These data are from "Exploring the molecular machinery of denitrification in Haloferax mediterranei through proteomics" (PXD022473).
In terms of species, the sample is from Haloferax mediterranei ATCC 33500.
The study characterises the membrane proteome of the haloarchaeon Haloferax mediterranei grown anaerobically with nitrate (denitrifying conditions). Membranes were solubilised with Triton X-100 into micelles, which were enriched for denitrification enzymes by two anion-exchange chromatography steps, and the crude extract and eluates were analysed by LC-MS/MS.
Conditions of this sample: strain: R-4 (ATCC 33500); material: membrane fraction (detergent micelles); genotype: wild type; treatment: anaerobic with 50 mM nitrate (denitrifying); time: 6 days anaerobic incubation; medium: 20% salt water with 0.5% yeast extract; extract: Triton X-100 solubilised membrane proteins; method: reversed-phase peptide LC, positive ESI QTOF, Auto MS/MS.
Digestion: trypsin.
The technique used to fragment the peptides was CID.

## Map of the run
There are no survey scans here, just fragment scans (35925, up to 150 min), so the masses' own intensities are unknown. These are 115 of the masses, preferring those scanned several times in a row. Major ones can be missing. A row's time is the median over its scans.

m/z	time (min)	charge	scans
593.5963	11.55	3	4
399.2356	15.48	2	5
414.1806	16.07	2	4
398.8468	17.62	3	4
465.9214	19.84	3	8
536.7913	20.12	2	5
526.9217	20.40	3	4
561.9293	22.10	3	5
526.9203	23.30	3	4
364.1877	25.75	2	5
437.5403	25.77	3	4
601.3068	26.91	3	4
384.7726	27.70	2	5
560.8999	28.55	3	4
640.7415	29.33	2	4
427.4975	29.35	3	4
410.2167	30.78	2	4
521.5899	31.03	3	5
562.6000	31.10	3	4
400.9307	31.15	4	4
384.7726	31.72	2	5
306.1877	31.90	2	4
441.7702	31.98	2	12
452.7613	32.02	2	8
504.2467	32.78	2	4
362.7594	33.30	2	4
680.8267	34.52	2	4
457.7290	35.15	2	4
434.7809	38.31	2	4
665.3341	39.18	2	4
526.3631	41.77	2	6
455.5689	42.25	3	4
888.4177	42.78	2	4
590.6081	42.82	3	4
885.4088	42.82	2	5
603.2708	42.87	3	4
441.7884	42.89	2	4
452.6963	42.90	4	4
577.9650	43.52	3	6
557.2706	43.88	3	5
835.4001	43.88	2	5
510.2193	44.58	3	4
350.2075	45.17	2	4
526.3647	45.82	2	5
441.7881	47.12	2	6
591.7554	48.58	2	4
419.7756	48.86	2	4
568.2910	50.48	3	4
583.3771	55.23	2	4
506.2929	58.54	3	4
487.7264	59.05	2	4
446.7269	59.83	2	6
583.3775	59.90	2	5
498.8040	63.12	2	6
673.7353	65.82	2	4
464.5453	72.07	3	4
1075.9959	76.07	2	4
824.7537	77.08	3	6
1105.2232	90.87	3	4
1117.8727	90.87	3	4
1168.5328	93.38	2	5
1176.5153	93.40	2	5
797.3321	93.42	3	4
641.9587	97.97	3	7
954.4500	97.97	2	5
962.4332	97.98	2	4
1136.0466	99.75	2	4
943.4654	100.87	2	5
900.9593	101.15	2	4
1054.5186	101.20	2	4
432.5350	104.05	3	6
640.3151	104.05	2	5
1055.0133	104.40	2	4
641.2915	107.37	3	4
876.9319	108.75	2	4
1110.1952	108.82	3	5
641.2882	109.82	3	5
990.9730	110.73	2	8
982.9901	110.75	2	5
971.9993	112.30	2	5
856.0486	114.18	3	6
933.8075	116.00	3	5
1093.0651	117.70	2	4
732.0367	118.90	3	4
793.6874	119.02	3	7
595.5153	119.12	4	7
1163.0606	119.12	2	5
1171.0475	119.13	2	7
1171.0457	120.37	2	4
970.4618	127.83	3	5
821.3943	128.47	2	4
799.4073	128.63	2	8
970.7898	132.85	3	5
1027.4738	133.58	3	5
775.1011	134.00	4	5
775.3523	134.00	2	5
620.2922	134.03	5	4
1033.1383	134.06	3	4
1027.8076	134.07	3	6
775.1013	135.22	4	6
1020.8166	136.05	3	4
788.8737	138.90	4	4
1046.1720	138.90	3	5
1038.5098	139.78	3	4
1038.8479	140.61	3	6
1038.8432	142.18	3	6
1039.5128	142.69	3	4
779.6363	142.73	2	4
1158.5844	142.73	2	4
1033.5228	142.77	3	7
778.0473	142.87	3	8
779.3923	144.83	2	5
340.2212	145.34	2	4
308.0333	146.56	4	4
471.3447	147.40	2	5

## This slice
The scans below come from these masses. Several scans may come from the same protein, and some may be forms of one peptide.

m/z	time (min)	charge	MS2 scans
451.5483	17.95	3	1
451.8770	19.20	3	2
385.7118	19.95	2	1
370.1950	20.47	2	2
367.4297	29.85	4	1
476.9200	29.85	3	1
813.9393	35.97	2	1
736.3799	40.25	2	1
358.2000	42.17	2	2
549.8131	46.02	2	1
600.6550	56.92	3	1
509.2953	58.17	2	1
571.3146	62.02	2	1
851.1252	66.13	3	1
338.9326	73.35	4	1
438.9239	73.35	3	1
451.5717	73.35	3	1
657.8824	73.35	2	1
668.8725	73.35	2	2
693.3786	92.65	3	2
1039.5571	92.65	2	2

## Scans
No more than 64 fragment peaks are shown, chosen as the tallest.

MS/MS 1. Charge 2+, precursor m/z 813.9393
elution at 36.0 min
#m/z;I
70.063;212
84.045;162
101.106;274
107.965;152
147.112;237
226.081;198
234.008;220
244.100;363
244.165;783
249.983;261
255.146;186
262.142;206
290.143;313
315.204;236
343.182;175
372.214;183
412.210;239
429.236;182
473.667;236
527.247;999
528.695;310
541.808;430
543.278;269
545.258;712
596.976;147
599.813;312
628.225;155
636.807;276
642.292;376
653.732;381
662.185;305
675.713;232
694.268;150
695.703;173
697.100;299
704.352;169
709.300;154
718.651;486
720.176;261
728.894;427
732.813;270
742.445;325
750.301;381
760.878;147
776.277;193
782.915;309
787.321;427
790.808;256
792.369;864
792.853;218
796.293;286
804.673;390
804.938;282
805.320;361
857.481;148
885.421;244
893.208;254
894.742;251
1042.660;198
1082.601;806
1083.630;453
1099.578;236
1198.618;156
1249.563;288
Interpretation: LGTASDPKDTIVGQPK (firm, 99%)
Annotated peaks: 527.247 -> b6-H2O | 1082.601 -> y10 | 244.165 -> y2 | 545.258 -> b6 | 541.808 -> y10 2+ | 728.894 -> y14 2+ | 742.445 -> y7 | 599.813 -> b12 2+ | 804.938 -> precursor-H2O 2+ | 101.106 -> imm(K) | 885.421 -> b9 | 147.112 -> y1 | 1099.578 -> b11 | 70.063 -> imm(P) | 429.236 -> y8 2+ | 84.045 -> imm(Q-NH3) | 1198.618 -> b12 | 857.481 -> y8

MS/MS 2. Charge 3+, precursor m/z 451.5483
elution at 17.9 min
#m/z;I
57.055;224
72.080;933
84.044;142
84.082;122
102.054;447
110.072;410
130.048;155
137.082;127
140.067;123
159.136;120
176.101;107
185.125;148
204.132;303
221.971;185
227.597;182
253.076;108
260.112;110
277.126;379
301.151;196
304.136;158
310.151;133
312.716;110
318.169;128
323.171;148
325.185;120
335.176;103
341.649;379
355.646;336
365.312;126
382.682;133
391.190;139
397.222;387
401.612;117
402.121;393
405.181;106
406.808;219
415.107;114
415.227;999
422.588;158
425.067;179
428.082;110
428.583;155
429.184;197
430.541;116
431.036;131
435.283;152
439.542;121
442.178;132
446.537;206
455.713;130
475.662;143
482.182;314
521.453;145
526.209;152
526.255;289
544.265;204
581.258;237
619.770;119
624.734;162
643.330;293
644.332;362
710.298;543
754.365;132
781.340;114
Interpretation: SPHC[Carbamidomethyl]VEVEPNGK (firm, 99%)
Annotated peaks: 415.227 -> y4 | 72.080 -> imm(V) | 710.298 -> b6 | 102.054 -> imm(E) | 110.072 -> imm(H) | 355.646 -> b6 2+ | 482.182 -> b4 | 204.132 -> y2 | 643.330 -> y6 | 526.255 -> y5-H2O | 581.258 -> b5 | 544.265 -> y5 | 301.151 -> y3-NH3 | 304.136 -> b3-H2O | 84.044 -> imm(E-H2O) | 754.365 -> y7-H2O | 318.169 -> y3 | 405.181 -> b7 2+

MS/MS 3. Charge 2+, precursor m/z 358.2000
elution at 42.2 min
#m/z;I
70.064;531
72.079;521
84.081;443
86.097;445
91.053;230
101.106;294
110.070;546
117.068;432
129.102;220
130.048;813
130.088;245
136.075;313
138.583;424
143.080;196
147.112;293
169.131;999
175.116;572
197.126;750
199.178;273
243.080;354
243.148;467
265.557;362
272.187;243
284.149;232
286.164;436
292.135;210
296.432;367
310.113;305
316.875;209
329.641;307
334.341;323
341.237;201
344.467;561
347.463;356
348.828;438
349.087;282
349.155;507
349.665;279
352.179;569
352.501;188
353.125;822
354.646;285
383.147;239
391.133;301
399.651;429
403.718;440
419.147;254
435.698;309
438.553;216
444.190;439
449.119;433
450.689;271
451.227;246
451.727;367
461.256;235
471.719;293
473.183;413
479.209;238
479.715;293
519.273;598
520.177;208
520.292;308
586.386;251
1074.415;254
Interpretation: no reliable match

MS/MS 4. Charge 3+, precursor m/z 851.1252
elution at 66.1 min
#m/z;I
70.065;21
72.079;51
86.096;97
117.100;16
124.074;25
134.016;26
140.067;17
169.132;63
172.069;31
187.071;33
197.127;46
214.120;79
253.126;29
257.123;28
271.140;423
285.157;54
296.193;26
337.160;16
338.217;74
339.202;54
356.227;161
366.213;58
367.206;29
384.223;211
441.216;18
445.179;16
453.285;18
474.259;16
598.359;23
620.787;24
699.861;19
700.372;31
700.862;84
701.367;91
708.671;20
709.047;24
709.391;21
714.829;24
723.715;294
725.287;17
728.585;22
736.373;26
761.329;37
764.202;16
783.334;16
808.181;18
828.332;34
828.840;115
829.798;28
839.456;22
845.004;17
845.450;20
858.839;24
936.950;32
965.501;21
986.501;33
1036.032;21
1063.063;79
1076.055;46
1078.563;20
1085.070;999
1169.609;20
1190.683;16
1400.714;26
Interpretation: VNGIPVVDGTKESSLNK[Carbamyl]GDNPIVR (speculative, 15%) or VNGIPVVDGTK[Carbamyl]ESSLNKGDNPIVR (speculative, 15%)
The peaks do not settle the modification site.
Annotated peaks for the first candidate: 271.140 -> b3 | 384.223 -> b4 | 356.227 -> a4 | 86.096 -> imm(L/I) | 214.120 -> b2 | 366.213 -> b4-H2O | 72.079 -> imm(V) | 1076.055 -> y20-NH3 2+ | 986.501 -> y18 2+ | 936.950 -> y17 2+ | 253.126 -> b3-H2O | 296.193 -> int. PVV | 736.373 -> y13 2+ | 598.359 -> y5 | 1036.032 -> y19 2+ | 70.065 -> imm(P) | 845.450 -> precursor-NH3 3+ | 1169.609 -> y22 2+

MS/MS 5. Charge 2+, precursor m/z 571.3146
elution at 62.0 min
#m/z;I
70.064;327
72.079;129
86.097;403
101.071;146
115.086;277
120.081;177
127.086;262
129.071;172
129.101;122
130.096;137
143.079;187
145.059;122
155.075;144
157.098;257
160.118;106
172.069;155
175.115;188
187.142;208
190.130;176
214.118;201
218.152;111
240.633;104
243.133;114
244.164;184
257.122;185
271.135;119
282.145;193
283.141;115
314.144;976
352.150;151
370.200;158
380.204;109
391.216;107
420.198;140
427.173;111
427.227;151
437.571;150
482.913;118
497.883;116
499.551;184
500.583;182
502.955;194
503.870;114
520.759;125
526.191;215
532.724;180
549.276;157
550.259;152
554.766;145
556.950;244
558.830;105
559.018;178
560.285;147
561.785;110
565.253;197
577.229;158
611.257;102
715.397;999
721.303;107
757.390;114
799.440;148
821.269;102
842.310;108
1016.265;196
Interpretation: [Carbamyl]-VNGIPVVDGTK (speculative, 30%)
Annotated peaks: 715.397 -> y7 | 314.144 -> b3 | 86.097 -> imm(L/I) | 70.064 -> imm(P) | 115.086 -> a1 | 143.079 -> b1 | 257.122 -> b2 | 427.227 -> b4 | 420.198 -> y4 | 72.079 -> imm(V) | 129.101 -> y1-H2O

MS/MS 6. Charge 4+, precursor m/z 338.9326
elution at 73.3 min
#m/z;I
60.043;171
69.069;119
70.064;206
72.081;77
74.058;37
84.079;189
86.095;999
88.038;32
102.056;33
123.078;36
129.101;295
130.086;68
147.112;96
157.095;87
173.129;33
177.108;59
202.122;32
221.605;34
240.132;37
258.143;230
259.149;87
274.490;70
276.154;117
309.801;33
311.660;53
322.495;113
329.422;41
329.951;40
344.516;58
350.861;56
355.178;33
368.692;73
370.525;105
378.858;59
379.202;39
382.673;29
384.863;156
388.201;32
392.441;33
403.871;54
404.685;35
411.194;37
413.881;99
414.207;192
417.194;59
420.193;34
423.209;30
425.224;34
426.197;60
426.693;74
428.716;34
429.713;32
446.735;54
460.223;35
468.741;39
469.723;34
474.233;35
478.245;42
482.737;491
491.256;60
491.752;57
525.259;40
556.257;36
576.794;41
Interpretation: no reliable match

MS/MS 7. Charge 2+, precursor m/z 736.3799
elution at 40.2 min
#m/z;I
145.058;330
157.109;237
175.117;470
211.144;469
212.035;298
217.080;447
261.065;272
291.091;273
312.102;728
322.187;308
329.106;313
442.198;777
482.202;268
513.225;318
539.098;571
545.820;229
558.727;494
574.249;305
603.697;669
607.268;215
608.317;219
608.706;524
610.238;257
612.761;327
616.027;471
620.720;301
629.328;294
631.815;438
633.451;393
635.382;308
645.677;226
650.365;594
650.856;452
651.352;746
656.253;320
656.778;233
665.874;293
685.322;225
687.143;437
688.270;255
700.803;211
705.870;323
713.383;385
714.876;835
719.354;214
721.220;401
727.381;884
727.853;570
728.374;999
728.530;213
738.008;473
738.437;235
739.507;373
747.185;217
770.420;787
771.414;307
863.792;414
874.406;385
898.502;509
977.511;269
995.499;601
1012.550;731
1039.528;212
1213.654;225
Interpretation: [Carbamyl]-ESSLNKGDNPIVR (fair, 70%)
Annotated peaks: 727.381 -> precursor-H2O 2+ | 770.420 -> y7 | 442.198 -> b4-H2O | 1012.550 -> y9 | 650.365 -> y12 2+ | 727.853 -> precursor-NH3 2+ | 898.502 -> y8 | 175.117 -> y1 | 713.383 -> y6 | 874.406 -> b8 | 329.106 -> b3-H2O | 574.249 -> b5 | 157.109 -> y1-H2O | 685.322 -> b6-NH3

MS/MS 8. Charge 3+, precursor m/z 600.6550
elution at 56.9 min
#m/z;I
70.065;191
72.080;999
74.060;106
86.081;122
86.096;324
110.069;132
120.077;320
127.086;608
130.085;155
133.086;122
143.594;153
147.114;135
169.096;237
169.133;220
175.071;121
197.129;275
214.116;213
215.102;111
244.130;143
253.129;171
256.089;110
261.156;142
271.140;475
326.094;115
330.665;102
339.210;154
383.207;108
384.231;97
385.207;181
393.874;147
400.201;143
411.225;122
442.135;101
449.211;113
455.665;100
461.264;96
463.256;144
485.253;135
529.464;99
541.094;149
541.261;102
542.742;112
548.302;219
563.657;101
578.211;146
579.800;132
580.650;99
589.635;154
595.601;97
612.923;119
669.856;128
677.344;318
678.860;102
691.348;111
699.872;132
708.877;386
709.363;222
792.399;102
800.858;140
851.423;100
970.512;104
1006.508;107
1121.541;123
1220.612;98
Interpretation: VNGIPVVDGTK[Carbamyl]ESSLNK (good, 90%)
Annotated peaks: 72.080 -> imm(V) | 271.140 -> b3 | 708.877 -> y13 2+ | 86.096 -> imm(L/I) | 677.344 -> y6 | 197.129 -> int. PV | 169.133 -> int. PV-CO | 548.302 -> y5 | 214.116 -> b2 | 70.065 -> imm(P) | 253.129 -> b3-H2O | 130.085 -> y1-NH3 | 244.130 -> y2-NH3 | 261.156 -> y2 | 147.114 -> y1 | 699.872 -> y13-H2O 2+ | 1121.541 -> y10 | 411.225 -> int. PVVD | 175.071 -> int. SS | 215.102 -> int. VD | 1006.508 -> y9 | 74.060 -> y1 2+ | 330.665 -> y6-NH3 2+ | 1220.612 -> y11 | 384.231 -> b4 | 461.264 -> y4

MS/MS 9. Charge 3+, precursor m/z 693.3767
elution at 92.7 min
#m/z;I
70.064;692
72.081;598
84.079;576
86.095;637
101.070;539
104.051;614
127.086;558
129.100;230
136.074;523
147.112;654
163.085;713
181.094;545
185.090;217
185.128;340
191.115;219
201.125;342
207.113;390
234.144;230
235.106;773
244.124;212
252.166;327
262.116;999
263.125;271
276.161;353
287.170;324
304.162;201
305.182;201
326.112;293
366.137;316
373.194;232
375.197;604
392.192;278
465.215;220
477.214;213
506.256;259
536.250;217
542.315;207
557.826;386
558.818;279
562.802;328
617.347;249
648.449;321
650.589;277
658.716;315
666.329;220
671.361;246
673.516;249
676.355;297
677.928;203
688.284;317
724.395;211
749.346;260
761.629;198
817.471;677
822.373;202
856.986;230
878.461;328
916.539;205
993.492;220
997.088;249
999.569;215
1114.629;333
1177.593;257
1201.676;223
Interpretation: YAMVAGK[Carbamyl]LSPTVSIIDIEK (good, 85%)
Annotated peaks: 235.106 -> b2 | 70.064 -> imm(P) | 817.471 -> y7 | 147.112 -> y1 | 86.095 -> imm(L/I) | 104.051 -> imm(M) | 72.081 -> imm(V) | 136.074 -> imm(Y) | 207.113 -> a2 | 557.826 -> y10 2+ | 276.161 -> y2 | 1114.629 -> y10 | 617.347 -> y5 | 129.100 -> y1-H2O | 856.986 -> y16 2+ | 1201.676 -> y11 | 465.215 -> b4 | 666.329 -> b13-NH3 2+ | 536.250 -> b5 | 999.569 -> y9-H2O | 244.124 -> y4-NH3 2+ | 916.539 -> y8

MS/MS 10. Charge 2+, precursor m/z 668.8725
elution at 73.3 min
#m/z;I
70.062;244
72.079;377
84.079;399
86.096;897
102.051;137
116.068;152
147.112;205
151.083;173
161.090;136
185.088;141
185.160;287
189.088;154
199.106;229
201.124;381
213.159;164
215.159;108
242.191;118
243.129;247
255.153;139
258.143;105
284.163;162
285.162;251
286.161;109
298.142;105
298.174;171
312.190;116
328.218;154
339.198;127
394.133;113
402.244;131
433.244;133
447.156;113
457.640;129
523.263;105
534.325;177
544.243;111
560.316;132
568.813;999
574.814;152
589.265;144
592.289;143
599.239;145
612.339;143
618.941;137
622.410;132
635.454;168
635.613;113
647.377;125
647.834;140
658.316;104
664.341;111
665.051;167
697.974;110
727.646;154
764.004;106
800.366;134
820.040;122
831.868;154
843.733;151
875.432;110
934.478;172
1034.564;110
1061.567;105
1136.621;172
Interpretation: none found

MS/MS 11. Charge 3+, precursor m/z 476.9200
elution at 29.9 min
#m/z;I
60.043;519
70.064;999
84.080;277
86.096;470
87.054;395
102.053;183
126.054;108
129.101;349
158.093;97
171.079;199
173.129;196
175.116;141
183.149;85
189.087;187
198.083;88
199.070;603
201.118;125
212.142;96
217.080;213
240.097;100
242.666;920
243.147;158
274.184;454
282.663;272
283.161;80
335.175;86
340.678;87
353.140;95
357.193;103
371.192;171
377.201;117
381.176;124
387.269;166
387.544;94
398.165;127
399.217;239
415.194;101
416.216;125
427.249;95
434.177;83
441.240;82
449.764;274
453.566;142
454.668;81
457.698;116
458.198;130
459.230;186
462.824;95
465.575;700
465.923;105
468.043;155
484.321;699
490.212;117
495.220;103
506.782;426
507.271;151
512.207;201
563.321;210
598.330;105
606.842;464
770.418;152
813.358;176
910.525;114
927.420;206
Interpretation: ESSLNKGDNPIVR (firm, 99%)
Annotated peaks: 70.064 -> imm(P) | 242.666 -> y4 2+ | 484.321 -> y4 | 199.070 -> b2-H2O | 86.096 -> imm(L/I) | 606.842 -> y11 2+ | 274.184 -> y2 | 506.782 -> y9 2+ | 87.054 -> imm(N) | 84.080 -> imm(K-NH3) | 449.764 -> y8 2+ | 217.080 -> b2 | 563.321 -> y10 2+ | 927.420 -> b9-H2O | 189.087 -> a2 | 102.053 -> a1 | 813.358 -> b8-H2O | 387.269 -> y3 | 243.147 -> int. NK | 770.418 -> y7 | 175.116 -> y1 | 377.201 -> y7-NH3 2+ | 598.330 -> y11-NH3 2+ | 415.194 -> int. NKGD | 158.093 -> y1-NH3 | 441.240 -> y8-NH3 2+

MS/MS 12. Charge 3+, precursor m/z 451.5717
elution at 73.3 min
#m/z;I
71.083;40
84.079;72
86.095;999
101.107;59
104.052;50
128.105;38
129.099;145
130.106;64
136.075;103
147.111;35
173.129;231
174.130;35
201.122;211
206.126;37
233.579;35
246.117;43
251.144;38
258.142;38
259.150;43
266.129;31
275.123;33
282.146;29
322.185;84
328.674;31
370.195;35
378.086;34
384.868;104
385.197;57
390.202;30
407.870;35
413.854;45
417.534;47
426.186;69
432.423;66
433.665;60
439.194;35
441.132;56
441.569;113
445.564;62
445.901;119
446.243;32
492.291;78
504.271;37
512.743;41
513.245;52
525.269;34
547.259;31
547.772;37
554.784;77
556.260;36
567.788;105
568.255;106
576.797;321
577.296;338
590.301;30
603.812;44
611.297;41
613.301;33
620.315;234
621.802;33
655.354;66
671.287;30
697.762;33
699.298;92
Interpretation: not identified

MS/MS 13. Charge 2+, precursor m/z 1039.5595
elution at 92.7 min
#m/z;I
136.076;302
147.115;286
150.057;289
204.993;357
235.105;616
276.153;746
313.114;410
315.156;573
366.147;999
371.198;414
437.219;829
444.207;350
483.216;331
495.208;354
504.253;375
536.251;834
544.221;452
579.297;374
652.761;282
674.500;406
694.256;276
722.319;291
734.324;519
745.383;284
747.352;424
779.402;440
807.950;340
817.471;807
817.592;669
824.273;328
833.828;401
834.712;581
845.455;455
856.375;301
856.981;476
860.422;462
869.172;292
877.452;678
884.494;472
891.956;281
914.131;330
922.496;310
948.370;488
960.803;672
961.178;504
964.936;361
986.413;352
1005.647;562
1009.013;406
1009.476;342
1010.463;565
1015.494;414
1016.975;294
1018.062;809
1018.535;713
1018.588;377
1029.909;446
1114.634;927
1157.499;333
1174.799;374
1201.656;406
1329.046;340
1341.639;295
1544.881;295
Same neutral mass as scan 9, in a different charge state and at about the same time. Shared peaks include that scan's b2, b5, y1, y2, y7, y10, y11 and y16 2+.
Interpretation: YAMVAGK[Carbamyl]LSPTVSIIDIEK (good, 85%)
Annotated peaks: 366.147 -> b3 | 1114.634 -> y10 | 536.251 -> b5 | 817.471 -> y7 | 276.153 -> y2 | 877.452 -> b8 | 235.105 -> b2 | 856.981 -> y16 2+ | 860.422 -> b8-NH3 | 845.455 -> b16 2+ | 779.402 -> b15-NH3 2+ | 747.352 -> b7-NH3 | 1201.656 -> y11 | 922.496 -> y17 2+ | 136.076 -> imm(Y) | 147.115 -> y1

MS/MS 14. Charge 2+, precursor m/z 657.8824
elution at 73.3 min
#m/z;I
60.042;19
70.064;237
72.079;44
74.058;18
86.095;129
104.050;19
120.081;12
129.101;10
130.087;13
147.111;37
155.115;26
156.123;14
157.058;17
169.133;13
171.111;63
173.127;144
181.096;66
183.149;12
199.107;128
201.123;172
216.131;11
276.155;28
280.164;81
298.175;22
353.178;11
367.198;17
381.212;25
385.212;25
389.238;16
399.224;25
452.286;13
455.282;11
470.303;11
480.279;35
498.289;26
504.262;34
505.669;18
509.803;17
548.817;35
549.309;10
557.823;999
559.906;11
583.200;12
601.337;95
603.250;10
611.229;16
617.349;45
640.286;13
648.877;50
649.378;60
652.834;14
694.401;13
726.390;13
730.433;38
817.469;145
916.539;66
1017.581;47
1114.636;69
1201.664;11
Relative to scan 13, this peptide measures about 763.35 Da lighter. Recurring here: that scan's y1, y2, y7, y10 and y11.
Interpretation: LSPTVSIIDIEK (firm, 99%)
Annotated peaks: 557.823 -> y10 2+ | 70.064 -> imm(P) | 201.123 -> b2 | 817.469 -> y7 | 173.127 -> a2 | 86.095 -> imm(L/I) | 199.107 -> int. PT | 601.337 -> y11 2+ | 280.164 -> b3-H2O | 1114.636 -> y10 | 181.096 -> int. PT-H2O | 916.539 -> y8 | 171.111 -> int. PT-CO | 649.378 -> precursor-H2O 2+ isotope | 648.877 -> precursor-H2O 2+ | 1017.581 -> y9 | 617.349 -> y5 | 72.079 -> imm(V) | 730.433 -> y6 | 147.111 -> y1 | 480.279 -> b5-H2O | 548.817 -> y10-H2O 2+ | 504.262 -> y4 | 276.155 -> y2 | 498.289 -> b5 | 399.224 -> b4 | 381.212 -> b4-H2O | 298.175 -> b3 | 389.238 -> y3 | 130.087 -> y1-NH3 | 455.282 -> int. IIDI | 1201.664 -> y11 | 129.101 -> y1-H2O | 549.309 -> y10-NH3 2+

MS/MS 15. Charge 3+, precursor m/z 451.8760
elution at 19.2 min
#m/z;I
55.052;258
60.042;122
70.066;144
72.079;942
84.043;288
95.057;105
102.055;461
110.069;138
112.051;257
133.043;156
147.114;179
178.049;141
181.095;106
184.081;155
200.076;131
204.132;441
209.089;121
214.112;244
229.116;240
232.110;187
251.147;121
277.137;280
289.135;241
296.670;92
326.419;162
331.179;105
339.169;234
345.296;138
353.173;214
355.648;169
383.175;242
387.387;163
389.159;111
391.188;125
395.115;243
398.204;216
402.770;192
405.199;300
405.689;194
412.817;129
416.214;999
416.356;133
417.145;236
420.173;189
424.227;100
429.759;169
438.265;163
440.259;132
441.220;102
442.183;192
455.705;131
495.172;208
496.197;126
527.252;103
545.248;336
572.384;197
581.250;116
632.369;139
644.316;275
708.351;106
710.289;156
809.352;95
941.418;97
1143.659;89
Relative to scan 2, the neutral mass is about 0.98 Da heavier. The peaks in common include scan 2's b5, b6, b6 2+ and y2. Shifted by that mass: that scan's y4 to 416.214, y5 to 545.248, y6 to 644.316.
Interpretation: SPHC[Carbamidomethyl]VEVEPN[Deamidated]GK (firm, 99%)
Annotated peaks: 416.214 -> y4 | 72.079 -> imm(V) | 102.055 -> imm(E) | 204.132 -> y2 | 545.248 -> y5 | 84.043 -> imm(E-H2O) | 644.316 -> y6 | 147.114 -> y1 | 355.648 -> b6 2+ | 133.043 -> imm(C(cam)) | 710.289 -> b6 | 70.066 -> imm(P) | 110.069 -> imm(H) | 581.250 -> b5 | 527.252 -> y5-H2O | 809.352 -> b7

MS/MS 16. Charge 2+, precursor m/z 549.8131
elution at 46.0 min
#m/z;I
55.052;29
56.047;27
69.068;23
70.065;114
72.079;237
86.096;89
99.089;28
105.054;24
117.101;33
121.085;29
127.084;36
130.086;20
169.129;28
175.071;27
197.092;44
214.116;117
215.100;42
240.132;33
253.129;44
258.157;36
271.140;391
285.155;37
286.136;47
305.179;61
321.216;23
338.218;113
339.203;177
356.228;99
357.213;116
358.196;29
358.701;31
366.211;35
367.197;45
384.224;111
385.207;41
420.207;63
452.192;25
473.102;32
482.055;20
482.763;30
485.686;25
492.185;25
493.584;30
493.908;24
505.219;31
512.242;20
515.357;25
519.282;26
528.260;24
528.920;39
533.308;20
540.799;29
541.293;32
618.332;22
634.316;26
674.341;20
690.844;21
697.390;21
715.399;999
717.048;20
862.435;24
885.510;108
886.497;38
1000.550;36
Compared with scan 8, this peptide measures about 701.33 Da lighter. Shared peaks include that scan's b2, b3 and b4. Shifted by that mass: that scan's y9 to 305.179 (y3 here), y10 to 420.207 (y4 here), y11 to 519.282 (y5 here).
Interpretation: VNGIPVVDGTK (firm, 99%)
Annotated peaks: 715.399 -> y7 | 271.140 -> b3 | 72.079 -> imm(V) | 214.116 -> b2 | 70.065 -> imm(P) | 384.224 -> b4 | 885.510 -> y9 | 356.228 -> a4 | 86.096 -> imm(L/I) | 420.207 -> y4 | 305.179 -> y3 | 367.197 -> b4-NH3 | 253.129 -> b3-H2O | 197.092 -> b2-NH3 | 285.155 -> int. NGI | 366.211 -> b4-H2O | 541.293 -> precursor-NH3 2+ | 540.799 -> precursor-H2O 2+ | 519.282 -> y5 | 697.390 -> y7-H2O | 130.086 -> y1-NH3

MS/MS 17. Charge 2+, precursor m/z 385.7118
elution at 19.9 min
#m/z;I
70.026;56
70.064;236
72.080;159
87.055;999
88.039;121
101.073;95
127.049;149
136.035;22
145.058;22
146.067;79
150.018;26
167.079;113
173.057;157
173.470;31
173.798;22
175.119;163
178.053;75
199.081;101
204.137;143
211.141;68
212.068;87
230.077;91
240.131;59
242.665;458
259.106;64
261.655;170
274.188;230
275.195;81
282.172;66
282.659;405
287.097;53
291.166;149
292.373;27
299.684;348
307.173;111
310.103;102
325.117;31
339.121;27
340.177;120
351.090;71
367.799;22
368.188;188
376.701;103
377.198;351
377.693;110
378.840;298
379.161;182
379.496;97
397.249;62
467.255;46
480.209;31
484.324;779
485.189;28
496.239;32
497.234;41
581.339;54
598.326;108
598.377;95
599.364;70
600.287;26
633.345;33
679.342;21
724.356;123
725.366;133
Relative to scan 11, this peptide measures about 658.33 Da lighter. The peaks in common include that scan's y1, y2, y4 and y4 2+.
Interpretation: GDNPIVR (fair, 70%)
Annotated peaks: 87.055 -> imm(N) | 484.324 -> y4 | 242.665 -> y4 2+ | 377.198 -> precursor-NH3 2+ | 299.684 -> y5 2+ | 70.064 -> imm(P) | 274.188 -> y2 | 175.119 -> y1 | 72.080 -> imm(V) | 173.057 -> b2 | 88.039 -> imm(D) | 376.701 -> precursor-H2O 2+ | 598.377 -> y5 | 259.106 -> a3 | 581.339 -> y5-NH3 | 287.097 -> b3 | 497.234 -> b5 | 480.209 -> b5-NH3 | 145.058 -> a2

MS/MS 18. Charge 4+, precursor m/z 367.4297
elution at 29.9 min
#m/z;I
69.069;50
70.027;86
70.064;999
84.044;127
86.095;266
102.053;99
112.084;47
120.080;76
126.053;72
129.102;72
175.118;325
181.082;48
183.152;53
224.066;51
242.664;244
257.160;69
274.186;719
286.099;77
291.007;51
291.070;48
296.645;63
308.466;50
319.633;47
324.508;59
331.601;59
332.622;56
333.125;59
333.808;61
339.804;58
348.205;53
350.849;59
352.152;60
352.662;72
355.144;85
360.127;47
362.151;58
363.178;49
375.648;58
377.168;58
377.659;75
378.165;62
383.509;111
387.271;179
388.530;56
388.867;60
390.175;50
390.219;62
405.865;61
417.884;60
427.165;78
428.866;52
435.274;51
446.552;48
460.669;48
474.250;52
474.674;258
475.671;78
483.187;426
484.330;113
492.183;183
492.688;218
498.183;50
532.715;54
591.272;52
Interpretation: no reliable match

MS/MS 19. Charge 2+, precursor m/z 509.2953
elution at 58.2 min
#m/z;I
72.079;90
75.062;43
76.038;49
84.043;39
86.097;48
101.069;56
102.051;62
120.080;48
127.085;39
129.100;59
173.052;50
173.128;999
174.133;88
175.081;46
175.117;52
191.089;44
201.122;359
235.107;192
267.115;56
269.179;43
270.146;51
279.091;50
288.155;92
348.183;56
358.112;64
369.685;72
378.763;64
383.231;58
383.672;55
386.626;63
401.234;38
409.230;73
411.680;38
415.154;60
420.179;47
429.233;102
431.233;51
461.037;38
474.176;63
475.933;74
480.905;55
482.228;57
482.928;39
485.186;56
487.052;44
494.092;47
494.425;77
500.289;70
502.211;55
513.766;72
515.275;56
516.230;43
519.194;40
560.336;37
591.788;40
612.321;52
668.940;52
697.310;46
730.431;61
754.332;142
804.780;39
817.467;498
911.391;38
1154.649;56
Interpretation: no reliable match

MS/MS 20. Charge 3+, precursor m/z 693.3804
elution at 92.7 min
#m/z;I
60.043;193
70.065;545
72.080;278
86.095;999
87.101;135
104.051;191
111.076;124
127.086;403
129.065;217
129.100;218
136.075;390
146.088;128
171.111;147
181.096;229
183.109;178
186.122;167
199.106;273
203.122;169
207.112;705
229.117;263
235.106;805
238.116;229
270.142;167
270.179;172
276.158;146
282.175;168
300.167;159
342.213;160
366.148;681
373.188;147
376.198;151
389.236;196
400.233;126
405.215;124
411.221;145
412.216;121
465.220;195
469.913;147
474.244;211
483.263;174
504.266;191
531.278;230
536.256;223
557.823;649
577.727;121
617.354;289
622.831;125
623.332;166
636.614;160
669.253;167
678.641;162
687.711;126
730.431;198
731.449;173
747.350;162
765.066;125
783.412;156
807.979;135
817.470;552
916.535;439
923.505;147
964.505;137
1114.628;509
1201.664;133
The same precursor as scan 9 and at about the same time. Recurring here: that scan's b5, y2, y5, y7, y8, y10, y10 2+ and y11.
Interpretation: YAMVAGK[Carbamyl]LSPTVSIIDIEK (good, 90%)
Annotated peaks: 86.095 -> imm(L/I) | 235.106 -> b2 | 207.112 -> a2 | 366.148 -> b3 | 557.823 -> y10 2+ | 817.470 -> y7 | 70.065 -> imm(P) | 1114.628 -> y10 | 916.535 -> y8 | 136.075 -> imm(Y) | 617.354 -> y5 | 72.080 -> imm(V) | 199.106 -> int. PT | 229.117 -> int. ID | 531.278 -> b10 2+ | 181.096 -> int. PT-H2O | 536.256 -> b5 | 129.065 -> int. AG | 474.244 -> b9-NH3 2+ | 730.431 -> y6 | 389.236 -> y3 | 465.220 -> b4 | 60.043 -> imm(S) | 104.051 -> imm(M) | 504.266 -> y4 | 623.332 -> b12-NH3 2+ isotope | 747.350 -> b7-NH3 | 342.213 -> int. GK[Carbamyl]L | 300.167 -> int. AGK[Carbamyl] | 171.111 -> int. VA | 276.158 -> y2 | 964.505 -> b9 | 1201.664 -> y11 | 687.711 -> precursor-NH3 3+ | 400.233 -> y7-H2O 2+ | 622.831 -> b12-NH3 2+

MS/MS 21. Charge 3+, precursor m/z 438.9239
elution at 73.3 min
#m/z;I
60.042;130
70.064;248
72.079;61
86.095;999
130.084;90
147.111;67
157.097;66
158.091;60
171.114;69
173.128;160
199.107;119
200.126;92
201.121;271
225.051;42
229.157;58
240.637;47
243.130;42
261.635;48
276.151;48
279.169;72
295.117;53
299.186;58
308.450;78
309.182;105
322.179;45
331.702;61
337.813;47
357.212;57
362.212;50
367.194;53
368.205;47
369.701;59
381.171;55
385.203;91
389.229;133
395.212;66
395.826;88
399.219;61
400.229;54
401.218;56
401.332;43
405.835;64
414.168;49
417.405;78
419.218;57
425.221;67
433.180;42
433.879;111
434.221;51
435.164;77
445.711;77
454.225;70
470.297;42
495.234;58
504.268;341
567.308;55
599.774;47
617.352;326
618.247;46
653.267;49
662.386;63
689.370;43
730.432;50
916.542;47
The same neutral mass as scan 14, in a different charge state and at about the same time. Recurring here: scan 14's b2, b4, y1, y2, y4, y5, y6 and y8.
Interpretation: LSPTVSIIDIEK (firm, 99%)
Annotated peaks: 86.095 -> imm(L/I) | 504.268 -> y4 | 617.352 -> y5 | 201.121 -> b2 | 70.064 -> imm(P) | 173.128 -> a2 | 199.107 -> int. PT | 309.182 -> y5 2+ | 130.084 -> y1-NH3 | 171.114 -> int. PT-CO | 147.111 -> y1 | 399.219 -> b4 | 72.079 -> imm(V) | 357.212 -> y6-NH3 2+ | 567.308 -> b6-H2O | 400.229 -> y7-H2O 2+ | 730.432 -> y6 | 276.151 -> y2 | 916.542 -> y8

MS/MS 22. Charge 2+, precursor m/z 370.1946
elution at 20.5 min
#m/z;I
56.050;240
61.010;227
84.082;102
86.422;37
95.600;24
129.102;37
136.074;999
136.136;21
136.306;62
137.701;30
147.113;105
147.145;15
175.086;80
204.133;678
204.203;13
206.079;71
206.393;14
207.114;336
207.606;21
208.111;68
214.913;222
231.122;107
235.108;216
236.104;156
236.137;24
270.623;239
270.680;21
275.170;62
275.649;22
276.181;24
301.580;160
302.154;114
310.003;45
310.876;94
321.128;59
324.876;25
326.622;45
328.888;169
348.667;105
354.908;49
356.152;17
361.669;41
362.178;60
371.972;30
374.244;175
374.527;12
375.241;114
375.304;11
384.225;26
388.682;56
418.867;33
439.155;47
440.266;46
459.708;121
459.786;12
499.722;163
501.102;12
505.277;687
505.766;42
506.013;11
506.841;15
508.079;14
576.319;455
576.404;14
Interpretation: YAMVAGK (firm, 99%)
Annotated peaks: 136.074 -> imm(Y) | 505.277 -> y5 | 204.133 -> y2 | 576.319 -> y6 | 207.114 -> a2 | 235.108 -> b2 | 374.244 -> y4 | 302.154 -> int. AMV | 147.113 -> y1 | 84.082 -> imm(K-NH3) | 275.170 -> y3 | 129.102 -> y1-H2O

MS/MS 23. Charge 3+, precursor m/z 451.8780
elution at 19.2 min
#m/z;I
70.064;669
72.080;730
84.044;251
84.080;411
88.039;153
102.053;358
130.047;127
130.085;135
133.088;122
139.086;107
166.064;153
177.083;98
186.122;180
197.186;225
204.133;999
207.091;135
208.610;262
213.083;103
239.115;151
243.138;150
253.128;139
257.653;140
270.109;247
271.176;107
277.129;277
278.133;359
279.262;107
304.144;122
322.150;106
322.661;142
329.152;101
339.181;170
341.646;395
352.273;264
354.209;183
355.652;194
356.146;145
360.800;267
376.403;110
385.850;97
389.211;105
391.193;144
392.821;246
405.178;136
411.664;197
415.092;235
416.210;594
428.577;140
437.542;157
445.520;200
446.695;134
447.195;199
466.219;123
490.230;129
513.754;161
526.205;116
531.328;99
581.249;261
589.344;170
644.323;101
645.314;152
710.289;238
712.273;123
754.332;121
Same precursor as scan 15 and at about the same time. Recurring here: scan 15's b5, b6, b6 2+, y2, y4 and y6.
Interpretation: SPHC[Carbamidomethyl]VEVEPN[Deamidated]GK (good, 90%)
Annotated peaks: 204.133 -> y2 | 72.080 -> imm(V) | 70.064 -> imm(P) | 416.210 -> y4 | 84.080 -> imm(K-NH3) | 102.053 -> imm(E) | 208.610 -> y4 2+ | 581.249 -> b5 | 84.044 -> imm(E-H2O) | 270.109 -> int. PN[Deamidated]G | 710.289 -> b6 | 355.652 -> b6 2+ | 186.122 -> y2-H2O | 322.661 -> y6 2+ | 405.178 -> b7 2+ | 130.085 -> y1-NH3 | 304.144 -> b3-H2O | 526.205 -> int. HC[Carbamidomethyl]VE | 322.150 -> b3 | 644.323 -> y6

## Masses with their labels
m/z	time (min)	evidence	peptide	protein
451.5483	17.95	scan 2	SPHC[Carbamidomethyl]VEVEPNGK	nosZ
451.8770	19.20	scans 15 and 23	SPHC[Carbamidomethyl]VEVEPN[Deamidated]GK	nosZ
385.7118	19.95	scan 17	GDNPIVR (uncertain)	nosZ, if the peptide is right
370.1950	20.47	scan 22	YAMVAGK	nosZ
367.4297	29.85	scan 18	unassigned	-
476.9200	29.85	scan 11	ESSLNKGDNPIVR	nosZ
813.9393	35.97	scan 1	LGTASDPKDTIVGQPK	nosZ
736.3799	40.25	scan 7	[Carbamyl]-ESSLNKGDNPIVR (uncertain)	nosZ, if the peptide is right
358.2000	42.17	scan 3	unassigned	-
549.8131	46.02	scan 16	VNGIPVVDGTK	nosZ
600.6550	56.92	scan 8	VNGIPVVDGTK[Carbamyl]ESSLNK	nosZ
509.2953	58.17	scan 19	unassigned	-
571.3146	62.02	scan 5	[Carbamyl]-VNGIPVVDGTK (only a guess)	nosZ, if the peptide is right
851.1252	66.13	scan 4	VNGIPVVDGTKESSLNK[Carbamyl]GDNPIVR (only a guess)	nosZ, if the peptide is right
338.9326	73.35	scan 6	unassigned	-
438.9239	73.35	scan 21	LSPTVSIIDIEK	nosZ
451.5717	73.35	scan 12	unassigned	-
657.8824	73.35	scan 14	LSPTVSIIDIEK	nosZ
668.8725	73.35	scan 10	unassigned	-
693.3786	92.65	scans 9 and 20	YAMVAGK[Carbamyl]LSPTVSIIDIEK	nosZ
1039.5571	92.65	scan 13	YAMVAGK[Carbamyl]LSPTVSIIDIEK	nosZ

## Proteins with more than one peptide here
- Scans 1, 2, 8, 9, 11, 13, 14, 15, 16, 20, 21, 22 and 23: 8 peptides of Nitrous-oxide reductase (nosZ, I3R9L6). These scans cover residues 332-355 and 362-408 of its 670 residues. Scans 4, 5, 7 and 17 may belong here too.